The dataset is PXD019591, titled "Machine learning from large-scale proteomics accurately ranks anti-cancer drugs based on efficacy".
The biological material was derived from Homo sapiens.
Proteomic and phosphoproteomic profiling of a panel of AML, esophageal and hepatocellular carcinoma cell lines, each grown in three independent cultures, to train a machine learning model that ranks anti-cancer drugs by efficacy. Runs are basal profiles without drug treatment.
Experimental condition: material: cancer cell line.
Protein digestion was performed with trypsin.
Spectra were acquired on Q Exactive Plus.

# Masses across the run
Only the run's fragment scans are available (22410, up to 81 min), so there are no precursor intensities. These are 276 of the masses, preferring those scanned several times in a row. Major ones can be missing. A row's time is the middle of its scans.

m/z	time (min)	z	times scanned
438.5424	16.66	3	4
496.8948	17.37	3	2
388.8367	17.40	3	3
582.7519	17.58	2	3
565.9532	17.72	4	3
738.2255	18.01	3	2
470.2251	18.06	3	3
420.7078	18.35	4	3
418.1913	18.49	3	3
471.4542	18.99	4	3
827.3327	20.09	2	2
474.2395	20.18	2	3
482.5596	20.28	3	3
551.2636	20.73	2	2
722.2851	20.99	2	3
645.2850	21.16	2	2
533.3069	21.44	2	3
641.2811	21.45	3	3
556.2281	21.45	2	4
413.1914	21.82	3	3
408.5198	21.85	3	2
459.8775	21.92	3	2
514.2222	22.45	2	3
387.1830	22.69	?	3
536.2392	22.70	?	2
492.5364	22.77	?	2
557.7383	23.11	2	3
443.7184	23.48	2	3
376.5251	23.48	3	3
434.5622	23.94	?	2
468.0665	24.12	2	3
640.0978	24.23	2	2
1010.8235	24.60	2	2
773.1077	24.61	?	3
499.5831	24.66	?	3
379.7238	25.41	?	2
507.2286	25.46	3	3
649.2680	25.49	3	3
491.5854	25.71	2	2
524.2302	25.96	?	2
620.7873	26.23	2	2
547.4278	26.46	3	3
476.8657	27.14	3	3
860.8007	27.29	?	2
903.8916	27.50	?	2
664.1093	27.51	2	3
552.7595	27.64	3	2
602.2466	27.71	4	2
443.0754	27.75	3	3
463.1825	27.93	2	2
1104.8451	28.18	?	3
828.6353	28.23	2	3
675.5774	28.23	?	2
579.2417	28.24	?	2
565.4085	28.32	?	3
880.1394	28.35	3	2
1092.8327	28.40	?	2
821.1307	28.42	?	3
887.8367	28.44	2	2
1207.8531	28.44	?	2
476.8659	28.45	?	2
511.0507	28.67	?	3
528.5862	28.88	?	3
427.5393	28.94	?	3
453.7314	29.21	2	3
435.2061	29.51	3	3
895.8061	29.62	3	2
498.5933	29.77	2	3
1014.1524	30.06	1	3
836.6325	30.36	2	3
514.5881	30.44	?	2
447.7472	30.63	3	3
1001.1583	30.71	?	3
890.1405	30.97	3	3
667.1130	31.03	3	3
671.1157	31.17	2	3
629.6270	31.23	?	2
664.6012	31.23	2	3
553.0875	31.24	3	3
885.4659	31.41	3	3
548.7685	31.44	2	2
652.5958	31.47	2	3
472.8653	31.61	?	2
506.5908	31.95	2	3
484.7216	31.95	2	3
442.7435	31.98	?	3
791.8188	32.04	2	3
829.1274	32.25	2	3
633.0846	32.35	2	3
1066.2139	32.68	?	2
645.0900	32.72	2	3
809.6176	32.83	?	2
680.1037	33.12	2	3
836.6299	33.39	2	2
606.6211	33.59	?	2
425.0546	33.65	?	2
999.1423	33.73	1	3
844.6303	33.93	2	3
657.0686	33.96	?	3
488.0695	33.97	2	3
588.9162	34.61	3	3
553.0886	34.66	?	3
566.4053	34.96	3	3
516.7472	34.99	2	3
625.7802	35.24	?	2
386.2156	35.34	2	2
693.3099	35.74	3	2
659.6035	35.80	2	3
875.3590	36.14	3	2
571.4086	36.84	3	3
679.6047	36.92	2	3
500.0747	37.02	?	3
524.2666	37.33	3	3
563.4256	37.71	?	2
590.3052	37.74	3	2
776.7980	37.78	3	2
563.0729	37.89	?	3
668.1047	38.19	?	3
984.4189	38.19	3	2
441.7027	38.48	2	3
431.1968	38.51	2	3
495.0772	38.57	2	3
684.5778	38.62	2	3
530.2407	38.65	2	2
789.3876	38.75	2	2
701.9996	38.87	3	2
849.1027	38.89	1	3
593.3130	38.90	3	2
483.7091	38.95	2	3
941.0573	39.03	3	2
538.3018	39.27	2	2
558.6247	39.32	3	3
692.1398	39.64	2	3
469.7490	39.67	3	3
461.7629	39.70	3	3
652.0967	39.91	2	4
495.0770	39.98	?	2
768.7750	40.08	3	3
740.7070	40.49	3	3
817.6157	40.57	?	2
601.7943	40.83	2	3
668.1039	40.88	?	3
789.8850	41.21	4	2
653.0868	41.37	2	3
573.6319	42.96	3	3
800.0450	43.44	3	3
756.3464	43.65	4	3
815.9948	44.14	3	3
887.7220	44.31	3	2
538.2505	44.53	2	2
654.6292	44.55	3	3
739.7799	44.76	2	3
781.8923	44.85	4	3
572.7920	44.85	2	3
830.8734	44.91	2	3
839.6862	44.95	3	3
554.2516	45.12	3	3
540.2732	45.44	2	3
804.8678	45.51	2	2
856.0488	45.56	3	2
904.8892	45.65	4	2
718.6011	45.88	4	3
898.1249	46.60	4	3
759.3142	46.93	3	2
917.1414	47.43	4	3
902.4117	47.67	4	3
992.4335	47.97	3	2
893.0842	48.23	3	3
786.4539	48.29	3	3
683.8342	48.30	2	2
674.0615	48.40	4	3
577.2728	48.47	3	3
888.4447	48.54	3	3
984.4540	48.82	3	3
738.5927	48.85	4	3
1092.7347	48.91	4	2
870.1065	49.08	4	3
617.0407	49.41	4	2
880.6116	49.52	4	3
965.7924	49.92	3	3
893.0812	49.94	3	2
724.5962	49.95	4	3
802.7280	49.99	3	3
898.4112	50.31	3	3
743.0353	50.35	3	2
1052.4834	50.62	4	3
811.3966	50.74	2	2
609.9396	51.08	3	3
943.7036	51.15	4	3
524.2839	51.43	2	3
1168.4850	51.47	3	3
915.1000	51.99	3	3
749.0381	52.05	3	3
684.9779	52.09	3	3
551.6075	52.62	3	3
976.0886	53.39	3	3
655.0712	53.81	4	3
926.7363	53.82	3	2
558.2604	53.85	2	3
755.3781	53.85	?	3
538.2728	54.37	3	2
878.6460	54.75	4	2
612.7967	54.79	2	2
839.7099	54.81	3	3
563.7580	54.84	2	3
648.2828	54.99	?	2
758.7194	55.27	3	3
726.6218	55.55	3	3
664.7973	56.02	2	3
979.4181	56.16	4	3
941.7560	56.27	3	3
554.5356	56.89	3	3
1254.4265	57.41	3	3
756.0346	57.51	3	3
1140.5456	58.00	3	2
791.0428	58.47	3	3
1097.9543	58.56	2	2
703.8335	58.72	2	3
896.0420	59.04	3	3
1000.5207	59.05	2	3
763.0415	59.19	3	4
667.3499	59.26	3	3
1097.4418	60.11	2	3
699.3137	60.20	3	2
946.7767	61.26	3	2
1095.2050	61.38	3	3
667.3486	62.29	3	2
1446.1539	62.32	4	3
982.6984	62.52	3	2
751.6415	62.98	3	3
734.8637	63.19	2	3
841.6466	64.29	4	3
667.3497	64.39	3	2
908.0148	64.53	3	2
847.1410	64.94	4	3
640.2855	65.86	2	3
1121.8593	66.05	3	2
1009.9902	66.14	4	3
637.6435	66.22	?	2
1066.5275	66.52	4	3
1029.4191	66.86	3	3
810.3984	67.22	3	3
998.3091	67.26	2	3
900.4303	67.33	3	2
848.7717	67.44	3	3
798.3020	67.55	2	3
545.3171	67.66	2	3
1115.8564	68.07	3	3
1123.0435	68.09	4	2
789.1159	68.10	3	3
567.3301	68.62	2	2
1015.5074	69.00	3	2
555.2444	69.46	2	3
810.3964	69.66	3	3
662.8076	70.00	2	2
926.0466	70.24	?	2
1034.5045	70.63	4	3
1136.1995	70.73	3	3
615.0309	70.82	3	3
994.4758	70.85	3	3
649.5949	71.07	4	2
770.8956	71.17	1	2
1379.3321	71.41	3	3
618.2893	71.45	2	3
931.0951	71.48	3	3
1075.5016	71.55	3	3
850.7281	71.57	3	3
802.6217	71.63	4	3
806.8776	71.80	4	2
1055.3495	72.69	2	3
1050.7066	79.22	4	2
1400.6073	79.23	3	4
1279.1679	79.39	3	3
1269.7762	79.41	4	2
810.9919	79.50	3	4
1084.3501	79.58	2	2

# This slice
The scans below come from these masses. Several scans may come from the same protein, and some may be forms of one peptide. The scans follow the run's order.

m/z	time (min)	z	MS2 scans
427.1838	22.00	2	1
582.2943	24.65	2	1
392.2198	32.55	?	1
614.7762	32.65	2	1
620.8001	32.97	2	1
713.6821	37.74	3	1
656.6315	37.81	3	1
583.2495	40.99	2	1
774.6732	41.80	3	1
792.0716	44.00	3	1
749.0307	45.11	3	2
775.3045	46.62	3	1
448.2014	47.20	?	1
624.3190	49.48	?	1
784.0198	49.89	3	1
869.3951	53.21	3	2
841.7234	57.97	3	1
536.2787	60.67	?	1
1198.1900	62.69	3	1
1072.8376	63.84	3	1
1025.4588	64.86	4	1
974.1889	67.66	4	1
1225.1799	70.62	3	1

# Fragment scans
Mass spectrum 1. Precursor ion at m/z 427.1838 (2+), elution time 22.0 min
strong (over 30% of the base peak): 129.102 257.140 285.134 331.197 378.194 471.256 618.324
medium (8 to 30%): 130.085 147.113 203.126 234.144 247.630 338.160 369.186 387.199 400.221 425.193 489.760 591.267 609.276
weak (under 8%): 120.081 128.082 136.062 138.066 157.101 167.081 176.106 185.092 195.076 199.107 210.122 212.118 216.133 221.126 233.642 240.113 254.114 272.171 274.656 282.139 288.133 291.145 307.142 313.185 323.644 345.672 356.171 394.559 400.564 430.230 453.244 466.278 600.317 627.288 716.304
ID: HFAS(ph)PSK
Chance of being right: 0.99
Next best: none
Interpreted peaks:
| m/z | ion |
|---|---|
| 120.08 | imm F |
| 129.10 | y1-H2O+ |
| 130.09 | y1-NH3+ |
| 147.11 | y1+ |
| 167.08 | internal-PS-H2O |
| 185.09 | internal-PS |
| 216.13 | y2-H2O+ |
| 234.14 | y2+ |
| 257.14 | a2+ |
| 285.13 | b2+ |
| 313.19 | y3-H2O+ |
| 331.20 | y3+ |
| 338.16 | b3-H2O+ |
| 356.17 | b3+ |
| 378.19 | precursor-H3PO4++ |
| 400.22 | y4-H3PO4+ |
| 425.19 | b4-H3PO4+ |
| 471.26 | y5-H3PO4+ |
| 609.28 | b6-H3PO4+ |
| 618.32 | y6-H3PO4+ |
| 716.30 | y6+ |

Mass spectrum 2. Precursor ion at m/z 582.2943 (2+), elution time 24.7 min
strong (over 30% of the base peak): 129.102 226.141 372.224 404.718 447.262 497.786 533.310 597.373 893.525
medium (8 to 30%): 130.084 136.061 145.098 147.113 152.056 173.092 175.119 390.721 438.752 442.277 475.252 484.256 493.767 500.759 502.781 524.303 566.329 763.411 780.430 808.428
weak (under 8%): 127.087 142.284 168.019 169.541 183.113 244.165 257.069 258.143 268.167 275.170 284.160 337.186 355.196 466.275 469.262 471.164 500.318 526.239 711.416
ID: ATLS(ph)NPKPQK
Chance of being right: 0.99
Next best: none
Interpreted peaks:
| m/z | ion |
|---|---|
| 129.10 | y1-H2O+ |
| 130.08 | y1-NH3+ |
| 145.10 | a2+ |
| 147.11 | y1+ |
| 173.09 | b2+ |
| 258.14 | y2-NH3+ |
| 268.17 | b3-H2O+ |
| 275.17 | y2+ |
| 355.20 | b4-H3PO4+ |
| 372.22 | y3+ |
| 390.72 | y7-H3PO4++ |
| 447.26 | y8-H3PO4++ |
| 497.79 | y9-H3PO4++ |
| 500.32 | y4+ |
| 533.31 | precursor-H3PO4++ |
| 597.37 | y5+ |
| 711.42 | y6+ |
| 780.43 | y7-H3PO4+ |
| 893.53 | y8-H3PO4+ |

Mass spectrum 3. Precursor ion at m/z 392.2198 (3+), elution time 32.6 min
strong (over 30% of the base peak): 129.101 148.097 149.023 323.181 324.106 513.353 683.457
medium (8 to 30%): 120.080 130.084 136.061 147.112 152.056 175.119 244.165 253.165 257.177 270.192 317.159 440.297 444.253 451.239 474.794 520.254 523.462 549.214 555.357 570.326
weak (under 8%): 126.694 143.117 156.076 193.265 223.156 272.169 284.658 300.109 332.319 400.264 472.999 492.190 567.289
ID: RS(ph)PAGLLRPK
Chance of being right: 0.99
Next best: none
Interpreted peaks:
| m/z | ion |
|---|---|
| 129.10 | y1-H2O+ |
| 130.08 | y1-NH3+ |
| 147.11 | y1+ |
| 244.17 | y2+ |
| 257.18 | y4++ |
| 270.19 | internal-LR |
| 323.18 | b3-H3PO4+ |
| 324.11 | b2+ |
| 400.26 | y3+ |
| 440.30 | internal-GLLR |
| 451.24 | b5-H3PO4+ |
| 492.19 | b4+ |
| 513.35 | y4+ |
| 549.21 | b5+ |
| 683.46 | y6+ |

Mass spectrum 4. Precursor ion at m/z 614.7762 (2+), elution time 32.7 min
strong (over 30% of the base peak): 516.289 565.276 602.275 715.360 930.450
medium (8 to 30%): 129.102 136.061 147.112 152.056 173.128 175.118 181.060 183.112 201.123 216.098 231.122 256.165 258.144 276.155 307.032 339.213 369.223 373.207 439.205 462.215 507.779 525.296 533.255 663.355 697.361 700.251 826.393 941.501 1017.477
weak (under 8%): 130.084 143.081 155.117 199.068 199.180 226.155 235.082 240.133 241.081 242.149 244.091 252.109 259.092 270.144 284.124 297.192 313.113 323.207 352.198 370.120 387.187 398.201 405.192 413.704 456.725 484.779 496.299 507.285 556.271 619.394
ID: LSSQIS(ph)AGEEK
Chance of being right: 0.99
Next best: none
Interpreted peaks:
| m/z | ion |
|---|---|
| 129.10 | y1-H2O+ |
| 130.08 | y1-NH3+ |
| 147.11 | y1+ |
| 173.13 | a2+ |
| 183.11 | b2-H2O+ |
| 201.12 | b2+ |
| 258.14 | y2-H2O+ |
| 270.14 | b3-H2O+ |
| 276.16 | y2+ |
| 387.19 | y3-H2O+ |
| 398.20 | b4-H2O+ |
| 405.19 | y3+ |
| 462.22 | y4+ |
| 533.26 | y5+ |
| 602.28 | y6-H3PO4+ |
| 700.25 | y6+ |
| 715.36 | y7-H3PO4+ |
| 930.45 | y9-H3PO4+ |
| 1017.48 | y10-H3PO4+ |

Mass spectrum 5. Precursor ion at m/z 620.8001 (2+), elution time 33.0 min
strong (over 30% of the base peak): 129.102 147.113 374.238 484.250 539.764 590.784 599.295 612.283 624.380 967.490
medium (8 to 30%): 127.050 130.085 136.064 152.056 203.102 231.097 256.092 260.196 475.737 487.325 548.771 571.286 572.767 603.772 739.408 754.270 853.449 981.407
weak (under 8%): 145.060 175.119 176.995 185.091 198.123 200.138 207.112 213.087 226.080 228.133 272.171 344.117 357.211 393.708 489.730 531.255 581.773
ID: (carb)-TENNDHINLK
Chance of being right: 0.90
Next best: none
Interpreted peaks:
| m/z | ion |
|---|---|
| 129.10 | y1-H2O+ |
| 130.09 | y1-NH3+ |
| 145.06 | b1+ |
| 147.11 | y1+ |
| 200.14 | internal-IN-CO |
| 228.13 | internal-IN |
| 256.09 | b2-H2O+ |
| 260.20 | y2+ |
| 344.12 | internal-NND |
| 357.21 | y3-NH3+ |
| 374.24 | y3+ |
| 475.74 | y8-NH3++ |
| 484.25 | y8++ |
| 487.33 | y4+ |
| 539.76 | y9-H2O++ |
| 548.77 | y9++ |
| 612.28 | precursor-NH3++ |
| 624.38 | y5+ |
| 739.41 | y6+ |
| 754.27 | b6+ |
| 853.45 | y7+ |
| 967.49 | y8+ |
| 981.41 | b8+ |

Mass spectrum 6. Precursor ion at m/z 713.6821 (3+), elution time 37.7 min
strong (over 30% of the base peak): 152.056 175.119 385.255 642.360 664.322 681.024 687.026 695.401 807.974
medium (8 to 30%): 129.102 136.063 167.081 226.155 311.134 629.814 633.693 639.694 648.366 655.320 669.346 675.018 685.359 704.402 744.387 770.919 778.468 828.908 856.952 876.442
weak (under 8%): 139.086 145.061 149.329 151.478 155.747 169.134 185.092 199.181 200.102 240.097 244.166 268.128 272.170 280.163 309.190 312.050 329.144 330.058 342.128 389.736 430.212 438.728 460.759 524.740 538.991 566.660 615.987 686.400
ID: SGTT(ph)PKPVINSTPGRT(ph)PLR
Chance of being right: 0.70
Next best: S(ph)GTTPKPVINSTPGRT(ph)PLR (confidence 0.10); SGT(ph)TPKPVINSTPGRT(ph)PLR (confidence 0.10)
Interpreted peaks for the first candidate:
| m/z | ion |
|---|---|
| 145.06 | b2+ |
| 175.12 | y1+ |
| 329.14 | b4-H3PO4+ |
| 385.26 | y3+ |
| 389.74 | y7-H3PO4++ |
| 430.21 | y7-NH3++ |
| 438.73 | y7++ |
| 681.02 | precursor-H3PO4+++ |
| 695.40 | y13-H3PO4++ |
| 744.39 | y13++ |
| 778.47 | y7-H3PO4+ |
| 807.97 | y15-H3PO4++ |
| 828.91 | b16-H3PO4++ |
| 876.44 | y7+ |

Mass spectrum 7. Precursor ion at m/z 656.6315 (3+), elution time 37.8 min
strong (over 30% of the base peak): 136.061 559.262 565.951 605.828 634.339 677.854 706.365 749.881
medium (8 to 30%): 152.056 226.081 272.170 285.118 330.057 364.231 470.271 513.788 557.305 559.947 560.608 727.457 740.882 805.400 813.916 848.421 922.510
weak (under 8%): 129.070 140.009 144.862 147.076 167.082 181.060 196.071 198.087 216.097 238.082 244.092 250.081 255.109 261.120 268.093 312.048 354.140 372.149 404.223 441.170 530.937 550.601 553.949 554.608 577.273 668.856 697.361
ID: SSS(ph)QSGSGPSSPDSVLRPR
Chance of being right: 0.80
Next best: S(ph)SSQSGSGPSSPDSVLRPR (confidence 0.10); SS(ph)SQSGSGPSSPDSVLRPR (confidence 0.05)
Interpreted peaks for the first candidate:
| m/z | ion |
|---|---|
| 147.08 | a2+ |
| 198.09 | internal-QS-H2O |
| 216.10 | internal-QS |
| 244.09 | b3-H3PO4+ |
| 272.17 | y2+ |
| 364.23 | y6++ |
| 372.15 | b4-H3PO4+ |
| 470.27 | y8++ |
| 513.79 | y9++ |
| 557.31 | y10++ |
| 605.83 | y11++ |
| 634.34 | y12++ |
| 668.86 | y13-H2O++ |
| 677.85 | y13++ |
| 697.36 | y14-H2O++ |
| 706.37 | y14++ |
| 727.46 | y6+ |
| 740.88 | y15-H2O++ |
| 749.88 | y15++ |
| 805.40 | y16-NH3++ |
| 813.92 | y16++ |
| 848.42 | y17-H3PO4++ |
| 922.51 | y8-NH3+ |

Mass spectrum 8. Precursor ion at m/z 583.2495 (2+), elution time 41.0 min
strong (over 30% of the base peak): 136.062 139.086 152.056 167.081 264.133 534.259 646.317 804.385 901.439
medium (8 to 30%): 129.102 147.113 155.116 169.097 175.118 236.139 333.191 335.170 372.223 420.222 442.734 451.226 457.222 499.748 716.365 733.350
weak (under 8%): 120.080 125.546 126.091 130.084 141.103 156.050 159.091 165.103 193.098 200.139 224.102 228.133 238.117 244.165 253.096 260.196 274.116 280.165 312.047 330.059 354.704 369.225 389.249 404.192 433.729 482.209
ID: S(ph)PPASPESWK
Chance of being right: 0.99
Next best: none
Interpreted peaks:
| m/z | ion |
|---|---|
| 129.10 | y1-H2O+ |
| 130.08 | y1-NH3+ |
| 141.10 | internal-PA-CO |
| 147.11 | y1+ |
| 159.09 | imm W |
| 167.08 | b2-H3PO4+ |
| 169.10 | internal-PA |
| 264.13 | b3-H3PO4+ |
| 274.12 | internal-SW |
| 333.19 | y2+ |
| 335.17 | b4-H3PO4+ |
| 420.22 | y3+ |
| 451.23 | y8++ |
| 499.75 | y9++ |
| 534.26 | precursor-H3PO4++ |
| 646.32 | y5+ |
| 733.35 | y6+ |
| 804.39 | y7+ |
| 901.44 | y8+ |

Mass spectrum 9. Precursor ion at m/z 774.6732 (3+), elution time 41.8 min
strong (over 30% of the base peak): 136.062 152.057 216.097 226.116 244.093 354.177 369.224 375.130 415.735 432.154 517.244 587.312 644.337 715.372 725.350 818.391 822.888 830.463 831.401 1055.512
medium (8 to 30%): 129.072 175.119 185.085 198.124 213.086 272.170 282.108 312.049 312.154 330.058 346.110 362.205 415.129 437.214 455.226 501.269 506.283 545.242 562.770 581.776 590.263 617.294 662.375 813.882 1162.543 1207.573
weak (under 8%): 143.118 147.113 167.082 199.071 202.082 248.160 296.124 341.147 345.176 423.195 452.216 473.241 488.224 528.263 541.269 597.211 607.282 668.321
ID: NEMGIPQQTTS(ph)PENAGPQNTK
Chance of being right: 0.95
Next best: none
Interpreted peaks:
| m/z | ion |
|---|---|
| 147.11 | y1+ |
| 216.10 | a2+ |
| 226.12 | internal-AGP |
| 244.09 | b2+ |
| 248.16 | y2+ |
| 341.15 | internal-PEN |
| 345.18 | y3-NH3+ |
| 354.18 | internal-PQQ |
| 362.21 | y3+ |
| 375.13 | b3+ |
| 415.13 | b4-NH3+ |
| 432.15 | b4+ |
| 455.23 | internal-PQQT |
| 473.24 | y4-NH3+ |
| 517.24 | a5+ |
| 528.26 | y10++ |
| 545.24 | b5+ |
| 562.77 | y11-H3PO4++ |
| 587.31 | y5+ |
| 644.34 | y6+ |
| 715.37 | y7+ |
| 1055.51 | y10+ |

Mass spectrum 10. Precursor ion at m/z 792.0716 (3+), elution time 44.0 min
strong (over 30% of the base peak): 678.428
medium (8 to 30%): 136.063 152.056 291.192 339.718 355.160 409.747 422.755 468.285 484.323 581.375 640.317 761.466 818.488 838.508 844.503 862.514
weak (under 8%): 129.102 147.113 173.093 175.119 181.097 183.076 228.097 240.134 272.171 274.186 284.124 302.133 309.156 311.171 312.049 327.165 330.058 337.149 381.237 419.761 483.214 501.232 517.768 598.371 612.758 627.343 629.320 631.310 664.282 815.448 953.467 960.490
ID: EATAQKPTGSVGSTVTT(ph)PPPLVR
Chance of being right: 0.90
Next best: none
Interpreted peaks:
| m/z | ion |
|---|---|
| 173.09 | a2+ |
| 175.12 | y1+ |
| 183.08 | b2-H2O+ |
| 274.19 | y2+ |
| 284.12 | b3-H2O+ |
| 291.19 | y5++ |
| 302.13 | b3+ |
| 339.72 | y6++ |
| 355.16 | b4-H2O+ |
| 381.24 | y7-H3PO4++ |
| 483.21 | b5-H2O+ |
| 484.32 | y4+ |
| 501.23 | b5+ |
| 581.38 | y5+ |
| 629.32 | b6+ |
| 678.43 | y6+ |
| 761.47 | y7-H3PO4+ |
| 862.51 | y8-H3PO4+ |
| 953.47 | b10-H2O+ |
| 960.49 | y8+ |

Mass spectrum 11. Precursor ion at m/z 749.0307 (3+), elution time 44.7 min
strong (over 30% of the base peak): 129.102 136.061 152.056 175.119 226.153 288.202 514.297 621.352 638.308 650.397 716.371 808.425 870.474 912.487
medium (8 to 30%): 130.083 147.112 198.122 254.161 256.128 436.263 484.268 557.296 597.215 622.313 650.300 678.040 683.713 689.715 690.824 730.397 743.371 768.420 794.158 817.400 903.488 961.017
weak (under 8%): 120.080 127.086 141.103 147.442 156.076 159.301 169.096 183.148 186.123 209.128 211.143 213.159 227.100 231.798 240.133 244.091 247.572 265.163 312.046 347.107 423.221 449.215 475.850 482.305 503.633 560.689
ID: KPGPPLSPEIRS(ph)PAGS(ph)PELR
Chance of being right: 0.90
Next best: none
Interpreted peaks:
| m/z | ion |
|---|---|
| 175.12 | y1+ |
| 209.13 | y3++ |
| 226.15 | b2+ |
| 265.16 | b3-H2O+ |
| 288.20 | y2+ |
| 514.30 | y4+ |
| 621.35 | b12-H3PO4++ |
| 716.37 | precursor-H3PO4+++ |
| 808.43 | y8-H3PO4+ |
| 817.40 | b16-H3PO4++ |
| 903.49 | b9+ |

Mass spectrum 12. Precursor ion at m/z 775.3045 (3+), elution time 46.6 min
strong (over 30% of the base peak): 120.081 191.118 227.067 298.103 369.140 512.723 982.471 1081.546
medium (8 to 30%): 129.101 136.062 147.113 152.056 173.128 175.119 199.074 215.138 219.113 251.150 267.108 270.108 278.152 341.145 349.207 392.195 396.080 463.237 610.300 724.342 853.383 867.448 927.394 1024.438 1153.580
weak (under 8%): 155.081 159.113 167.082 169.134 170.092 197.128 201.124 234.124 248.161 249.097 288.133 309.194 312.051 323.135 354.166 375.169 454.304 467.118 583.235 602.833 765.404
ID: AFSVEHTS(ph)C(cam)NEEENFANMK
Chance of being right: 0.35
Next best: AFS(ph)VEHTSC(cam)NEEENFANMK (confidence 0.35); AFSVEHT(ph)SC(cam)NEEENFANMK (confidence 0.15)
Interpreted peaks for the first candidate:
| m/z | ion |
|---|---|
| 120.08 | imm F |
| 129.10 | y1-H2O+ |
| 147.11 | y1+ |
| 191.12 | a2+ |
| 219.11 | b2+ |
| 278.15 | y2+ |
| 288.13 | b3-H2O+ |
| 354.17 | y6-NH3++ |
| 375.17 | y3-NH3+ |
| 392.20 | y3+ |
| 463.24 | y4+ |
| 610.30 | y5+ |
| 724.34 | y6+ |
| 853.38 | y7+ |

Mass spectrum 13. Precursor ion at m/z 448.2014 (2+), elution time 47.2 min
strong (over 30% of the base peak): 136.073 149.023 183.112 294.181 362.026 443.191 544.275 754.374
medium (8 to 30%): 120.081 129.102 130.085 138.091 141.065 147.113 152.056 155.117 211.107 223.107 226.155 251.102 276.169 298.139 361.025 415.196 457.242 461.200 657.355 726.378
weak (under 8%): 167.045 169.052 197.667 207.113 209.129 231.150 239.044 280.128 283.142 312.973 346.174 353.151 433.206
ID: AS(ph)ISYFK
Chance of being right: 0.99
Next best: none
Interpreted peaks:
| m/z | ion |
|---|---|
| 120.08 | imm F |
| 129.10 | y1-H2O+ |
| 130.09 | y1-NH3+ |
| 136.07 | imm Y |
| 141.07 | b2-H3PO4+ |
| 147.11 | y1+ |
| 223.11 | internal-SY-CO |
| 239.04 | b2+ |
| 251.10 | internal-SY |
| 276.17 | y2-H2O+ |
| 294.18 | y2+ |
| 457.24 | y3+ |
| 544.28 | y4+ |
| 657.36 | y5+ |
| 726.38 | y6-H3PO4+ |

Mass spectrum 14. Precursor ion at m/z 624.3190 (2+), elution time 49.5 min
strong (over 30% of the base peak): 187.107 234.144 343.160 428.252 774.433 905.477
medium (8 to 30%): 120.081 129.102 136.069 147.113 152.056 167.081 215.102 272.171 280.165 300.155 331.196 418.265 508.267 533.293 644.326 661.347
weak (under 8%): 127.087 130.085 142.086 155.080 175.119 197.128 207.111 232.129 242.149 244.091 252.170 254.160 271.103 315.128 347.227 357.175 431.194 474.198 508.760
ID: DVQMLQDAISK
Chance of being right: 0.99
Next best: none
Interpreted peaks:
| m/z | ion |
|---|---|
| 129.10 | y1-H2O+ |
| 130.09 | y1-NH3+ |
| 147.11 | y1+ |
| 187.11 | a2+ |
| 215.10 | b2+ |
| 234.14 | y2+ |
| 242.15 | internal-LQ |
| 244.09 | internal-QD |
| 300.16 | internal-DAI |
| 315.13 | internal-QDA |
| 343.16 | b3+ |
| 347.23 | y3+ |
| 357.18 | internal-LQD |
| 418.27 | y4+ |
| 474.20 | b4+ |
| 508.27 | y9-H2O++ |
| 508.76 | y9-NH3++ |
| 533.29 | y5+ |
| 644.33 | y6-NH3+ |
| 661.35 | y6+ |
| 774.43 | y7+ |
| 905.48 | y8+ |

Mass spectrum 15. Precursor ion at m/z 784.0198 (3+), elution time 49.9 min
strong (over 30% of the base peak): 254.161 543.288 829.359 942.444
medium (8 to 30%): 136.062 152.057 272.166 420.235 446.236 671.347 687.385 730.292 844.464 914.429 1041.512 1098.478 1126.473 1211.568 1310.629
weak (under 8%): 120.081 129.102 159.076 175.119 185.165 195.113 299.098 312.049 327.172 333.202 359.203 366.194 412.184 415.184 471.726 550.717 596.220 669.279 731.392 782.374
ID: RPPS(ph)PDVIVLS(ph)DNEQPSSPR
Chance of being right: 0.99
Next best: none
Interpreted peaks:
| m/z | ion |
|---|---|
| 175.12 | y1+ |
| 195.11 | internal-PP |
| 254.16 | b2+ |
| 327.17 | y6-H2O++ |
| 333.20 | b3-H2O+ |
| 359.20 | y3+ |
| 366.19 | b7-H3PO4++ |
| 415.18 | b7++ |
| 420.24 | b4-H3PO4+ |
| 446.24 | y4+ |
| 471.73 | b8++ |
| 543.29 | y5+ |
| 671.35 | y6+ |
| 730.29 | b6+ |
| 782.37 | y7-H2O+ |
| 829.36 | b7+ |
| 844.46 | b8-H3PO4+ |
| 914.43 | y8+ |
| 942.44 | b8+ |
| 1041.51 | b9+ |
| 1098.48 | y10-H3PO4+ |
| 1211.57 | y11-H3PO4+ |
| 1310.63 | y12-H3PO4+ |

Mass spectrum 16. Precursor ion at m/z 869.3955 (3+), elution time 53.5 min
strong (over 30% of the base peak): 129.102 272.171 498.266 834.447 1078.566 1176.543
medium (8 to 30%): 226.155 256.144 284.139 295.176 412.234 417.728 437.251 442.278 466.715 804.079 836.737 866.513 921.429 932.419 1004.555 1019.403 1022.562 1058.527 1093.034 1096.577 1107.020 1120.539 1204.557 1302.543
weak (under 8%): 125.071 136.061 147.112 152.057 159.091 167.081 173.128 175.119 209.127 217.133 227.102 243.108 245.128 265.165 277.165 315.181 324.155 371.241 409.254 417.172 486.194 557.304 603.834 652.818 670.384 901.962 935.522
ID: KPS(ph)PSESPEPWKPFPAVS(ph)PEPR
Chance of being right: 0.90
Next best: none
Interpreted peaks:
| m/z | ion |
|---|---|
| 159.09 | imm W |
| 175.12 | y1+ |
| 209.13 | b2-NH3+ |
| 217.13 | internal-PF-CO |
| 226.16 | b2+ |
| 227.10 | internal-PE |
| 245.13 | internal-PF |
| 256.14 | internal-PW-CO |
| 272.17 | y2+ |
| 284.14 | internal-PW |
| 295.18 | b3-H3PO4+ |
| 315.18 | internal-WK |
| 324.16 | internal-PEP |
| 412.23 | internal-PWK |
| 417.73 | y8-H3PO4++ |
| 466.72 | y8++ |
| 498.27 | y4+ |
| 603.83 | y11-H3PO4++ |
| 652.82 | y11++ |
| 834.45 | y8-H3PO4+ |
| 836.74 | precursor-H3PO4+++ |
| 901.96 | y16-H3PO4++ |
| 921.43 | b9-H3PO4+ |
| 932.42 | y8+ |
| 1019.40 | b9+ |
| 1058.53 | y19-H3PO4++ |
| 1078.57 | y10-H3PO4+ |
| 1176.54 | y10+ |
| 1204.56 | b11-H3PO4+ |
| 1302.54 | b11+ |

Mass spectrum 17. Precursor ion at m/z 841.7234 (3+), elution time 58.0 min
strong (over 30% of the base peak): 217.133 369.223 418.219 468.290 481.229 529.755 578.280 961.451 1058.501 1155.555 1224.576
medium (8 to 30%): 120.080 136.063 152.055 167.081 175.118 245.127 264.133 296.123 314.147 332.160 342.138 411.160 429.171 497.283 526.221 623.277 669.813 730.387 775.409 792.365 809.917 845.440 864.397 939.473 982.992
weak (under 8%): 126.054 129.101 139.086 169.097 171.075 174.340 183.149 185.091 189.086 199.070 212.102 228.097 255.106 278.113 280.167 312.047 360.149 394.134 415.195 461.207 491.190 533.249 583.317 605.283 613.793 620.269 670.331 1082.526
ID: ESPFSTSAS(ph)PLLSGSQHFDVPPR
Chance of being right: 0.98
Next best: none
Interpreted peaks:
| m/z | ion |
|---|---|
| 120.08 | imm F |
| 175.12 | y1+ |
| 189.09 | a2+ |
| 199.07 | b2-H2O+ |
| 296.12 | b3-H2O+ |
| 314.15 | internal-SPF-H2O |
| 332.16 | internal-SPF |
| 360.15 | internal-SGSQ |
| 369.22 | y3+ |
| 461.21 | b4+ |
| 468.29 | y4+ |
| 533.25 | y9-NH3++ |
| 583.32 | y5+ |
| 605.28 | y11-NH3++ |
| 613.79 | y11++ |
| 670.33 | y12++ |
| 730.39 | y6+ |
| 775.41 | y14++ |
| 809.92 | y15-H3PO4++ |
| 845.44 | y16-H3PO4++ |
| 939.47 | y18-H3PO4++ |
| 982.99 | y19-H3PO4++ |
| 1082.53 | y9+ |

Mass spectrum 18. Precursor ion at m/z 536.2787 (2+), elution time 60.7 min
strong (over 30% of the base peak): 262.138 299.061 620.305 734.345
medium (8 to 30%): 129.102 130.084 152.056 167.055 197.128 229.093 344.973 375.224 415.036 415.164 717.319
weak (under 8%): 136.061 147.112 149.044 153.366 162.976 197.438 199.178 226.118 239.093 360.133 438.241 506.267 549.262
ID: KAAKM(ox)YTDK
Chance of being right: 0.40
Next best: something else (confidence 0.60)
Interpreted peaks:
| m/z | ion |
|---|---|
| 129.10 | y1-H2O+ |
| 130.08 | y1-NH3+ |
| 147.11 | y1+ |
| 262.14 | y2+ |

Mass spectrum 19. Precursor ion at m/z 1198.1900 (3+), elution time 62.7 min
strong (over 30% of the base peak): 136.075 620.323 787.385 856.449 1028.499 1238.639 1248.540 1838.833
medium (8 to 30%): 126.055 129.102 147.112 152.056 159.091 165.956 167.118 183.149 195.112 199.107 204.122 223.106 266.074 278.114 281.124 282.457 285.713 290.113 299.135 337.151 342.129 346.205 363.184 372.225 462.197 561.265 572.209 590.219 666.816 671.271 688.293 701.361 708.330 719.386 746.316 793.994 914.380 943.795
ID: GSYNGQVGWFPSNYVTEEGDS(ph)PLGDHVGSLSEK
Chance of being right: 0.85
Next best: something else (confidence 0.15)
Interpreted peaks:
| m/z | ion |
|---|---|
| 129.10 | y1-H2O+ |
| 136.08 | imm Y |
| 147.11 | y1+ |
| 159.09 | imm W |
| 278.11 | internal-YN |
| 281.12 | internal-PSN-H2O |
| 290.11 | b3-H2O+ |
| 299.14 | internal-PSN |
| 363.18 | y3+ |
| 462.20 | internal-PSNY |
| 561.27 | internal-PSNYV |
| 590.22 | b6-NH3+ |
| 620.32 | y6+ |
| 719.39 | y7+ |
| 746.32 | b8-NH3+ |
| 856.45 | y8+ |
| 1028.50 | y10+ |
| 1238.64 | y12+ |
| 1838.83 | y18-H3PO4+ |

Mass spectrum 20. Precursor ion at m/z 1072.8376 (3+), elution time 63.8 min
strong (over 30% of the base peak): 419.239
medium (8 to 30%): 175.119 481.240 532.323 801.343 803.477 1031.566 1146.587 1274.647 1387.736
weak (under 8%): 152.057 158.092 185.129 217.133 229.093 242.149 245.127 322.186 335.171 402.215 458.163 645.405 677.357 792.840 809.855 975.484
ID: PGPTQTLS(ph)PNGENNNDIIQDNNGTIIPFR
Chance of being right: 0.80
Next best: PGPTQT(ph)LSPNGENNNDIIQDNNGTIIPFR (confidence 0.10)
Interpreted peaks for the first candidate:
| m/z | ion |
|---|---|
| 158.09 | y1-NH3+ |
| 175.12 | y1+ |
| 217.13 | internal-PF-CO |
| 229.09 | internal-NN |
| 242.15 | internal-IQ |
| 245.13 | internal-PF |
| 322.19 | y2+ |
| 335.17 | b4-H2O+ |
| 402.22 | y3-NH3+ |
| 419.24 | y3+ |
| 458.16 | internal-NNND |
| 481.24 | b5+ |
| 532.32 | y4+ |
| 645.41 | y5+ |
| 677.36 | b7-H2O+ |
| 803.48 | y7+ |
| 975.48 | b10-H3PO4+ |
| 1031.57 | y9+ |
| 1146.59 | y10+ |
| 1274.65 | y11+ |
| 1387.74 | y12+ |

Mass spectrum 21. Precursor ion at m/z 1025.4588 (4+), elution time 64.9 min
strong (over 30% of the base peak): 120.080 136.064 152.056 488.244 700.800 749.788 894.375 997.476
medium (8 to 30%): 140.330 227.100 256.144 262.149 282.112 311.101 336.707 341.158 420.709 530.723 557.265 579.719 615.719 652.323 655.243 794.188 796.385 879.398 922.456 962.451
ID: QSHFPETLGPPSASSPESPVLAASPEPWGPS(ph)PAAS(ph)PESR
Chance of being right: 0.60
Next best: something else (confidence 0.40)
Interpreted peaks:
| m/z | ion |
|---|---|
| 120.08 | imm F |
| 227.10 | internal-PE |
| 262.15 | y2+ |
| 341.16 | internal-PWG |
| 488.24 | y4+ |
| 530.72 | y10-H3PO4++ |
| 557.27 | y5-H3PO4+ |
| 579.72 | y10++ |
| 655.24 | y5+ |
| 700.80 | y13-H3PO4++ |
| 749.79 | y13++ |
| 796.39 | y8-H3PO4+ |
| 894.38 | y8+ |
| 922.46 | b8-H2O+ |
| 997.48 | b9+ |

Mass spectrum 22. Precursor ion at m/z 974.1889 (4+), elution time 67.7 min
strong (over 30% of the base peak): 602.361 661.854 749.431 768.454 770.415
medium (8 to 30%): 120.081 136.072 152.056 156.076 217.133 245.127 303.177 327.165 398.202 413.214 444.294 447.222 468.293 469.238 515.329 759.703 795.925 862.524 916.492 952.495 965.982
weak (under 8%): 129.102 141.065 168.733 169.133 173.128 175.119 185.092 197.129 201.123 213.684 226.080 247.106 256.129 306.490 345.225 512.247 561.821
ID: unknown

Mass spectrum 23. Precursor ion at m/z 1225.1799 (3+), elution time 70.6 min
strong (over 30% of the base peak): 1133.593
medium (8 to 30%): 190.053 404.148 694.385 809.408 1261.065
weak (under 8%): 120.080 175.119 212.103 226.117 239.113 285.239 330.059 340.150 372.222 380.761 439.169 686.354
ID: (ac)-M(ox)VDYSVWDHIEVS(ph)DDEDETHPNIDTASLFR
Chance of being right: 0.25
Next best: (ac)-M(ox)VDYS(ph)VWDHIEVSDDEDETHPNIDTASLFR (confidence 0.25); (ac)-M(ox)VDY(ph)SVWDHIEVSDDEDETHPNIDTASLFR (confidence 0.10); something else (confidence 0.40)
Interpreted peaks for the first candidate:
| m/z | ion |
|---|---|
| 120.08 | imm F |
| 175.12 | y1+ |
| 190.05 | b1+ |
| 212.10 | internal-PN |
| 239.11 | internal-TH |
| 340.15 | b3-CH4SO+ |
| 404.15 | b3+ |
| 439.17 | internal-WDH |
| 686.35 | y12++ |
| 694.39 | y6+ |
| 809.41 | y7+ |
| 1133.59 | y10+ |

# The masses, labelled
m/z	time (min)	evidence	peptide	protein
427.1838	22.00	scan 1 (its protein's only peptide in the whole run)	HFAS(ph)PSK	GTF3A (rests on one peptide)
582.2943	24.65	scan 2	ATLS(ph)NPKPQK	CHAMP1
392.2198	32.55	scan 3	RS(ph)PAGLLRPK	TNRC18
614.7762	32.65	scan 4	LSSQIS(ph)AGEEK	MTDH
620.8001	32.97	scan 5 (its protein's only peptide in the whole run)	(carb)-TENNDHINLK	SUMO2 (rests on one peptide)
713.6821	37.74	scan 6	SGTT(ph)PKPVINSTPGRT(ph)PLR (site uncertain)	CDC5L
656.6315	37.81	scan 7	SSS(ph)QSGSGPSSPDSVLRPR (site uncertain)	LRCH4
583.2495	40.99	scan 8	S(ph)PPASPESWK	CHAMP1
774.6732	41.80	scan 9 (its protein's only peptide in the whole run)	NEMGIPQQTTS(ph)PENAGPQNTK	DLGAP5 (rests on one peptide)
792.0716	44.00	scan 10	EATAQKPTGSVGSTVTT(ph)PPPLVR	GATAD2A
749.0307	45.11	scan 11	KPGPPLSPEIRS(ph)PAGS(ph)PELR	CHAMP1
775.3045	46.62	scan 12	AFSVEHTS(ph)C(cam)NEEENFANMK (site uncertain)	AGGF1
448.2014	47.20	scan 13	AS(ph)ISYFK	SMARCAD1
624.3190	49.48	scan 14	DVQMLQDAISK	CDC37
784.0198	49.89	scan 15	RPPS(ph)PDVIVLS(ph)DNEQPSSPR	GATAD2A
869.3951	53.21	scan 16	KPS(ph)PSESPEPWKPFPAVS(ph)PEPR	CHAMP1
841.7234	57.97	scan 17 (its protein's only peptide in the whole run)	ESPFSTSAS(ph)PLLSGSQHFDVPPR	XPO1 (rests on one peptide)
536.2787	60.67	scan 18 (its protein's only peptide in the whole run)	KAAKM(ox)YTDK (only a guess)	TMIE, if the peptide is right (rests on one peptide)
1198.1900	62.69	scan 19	GSYNGQVGWFPSNYVTEEGDS(ph)PLGDHVGSLSEK	NCK1
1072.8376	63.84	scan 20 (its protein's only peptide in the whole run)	PGPTQTLS(ph)PNGENNNDIIQDNNGTIIPFR (site uncertain)	MAPRE2 (rests on one peptide)
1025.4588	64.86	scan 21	QSHFPETLGPPSASSPESPVLAASPEPWGPS(ph)PAAS(ph)PESR (uncertain)	CHAMP1, if the peptide is right
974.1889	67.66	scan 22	no label	-
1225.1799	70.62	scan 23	(ac)-M(ox)VDYSVWDHIEVS(ph)DDEDETHPNIDTASLFR (only a guess)	CDC37, if the peptide is right

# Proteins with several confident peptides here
- Scans 2, 8, 11 and 16: 4 peptides of Chromosome alignment-maintaining phosphoprotein 1 (CHAMP1, Q96JM3). These scans cover residues 220-229, 280-301, 382-391 and 421-440 of its 812 residues. Scan 21 may belong here too.
- Scans 10 and 15: 2 peptides of Transcriptional repressor p66-alpha (GATAD2A, Q86YP4). These scans cover residues 97-116 and 173-195 of its 633 residues.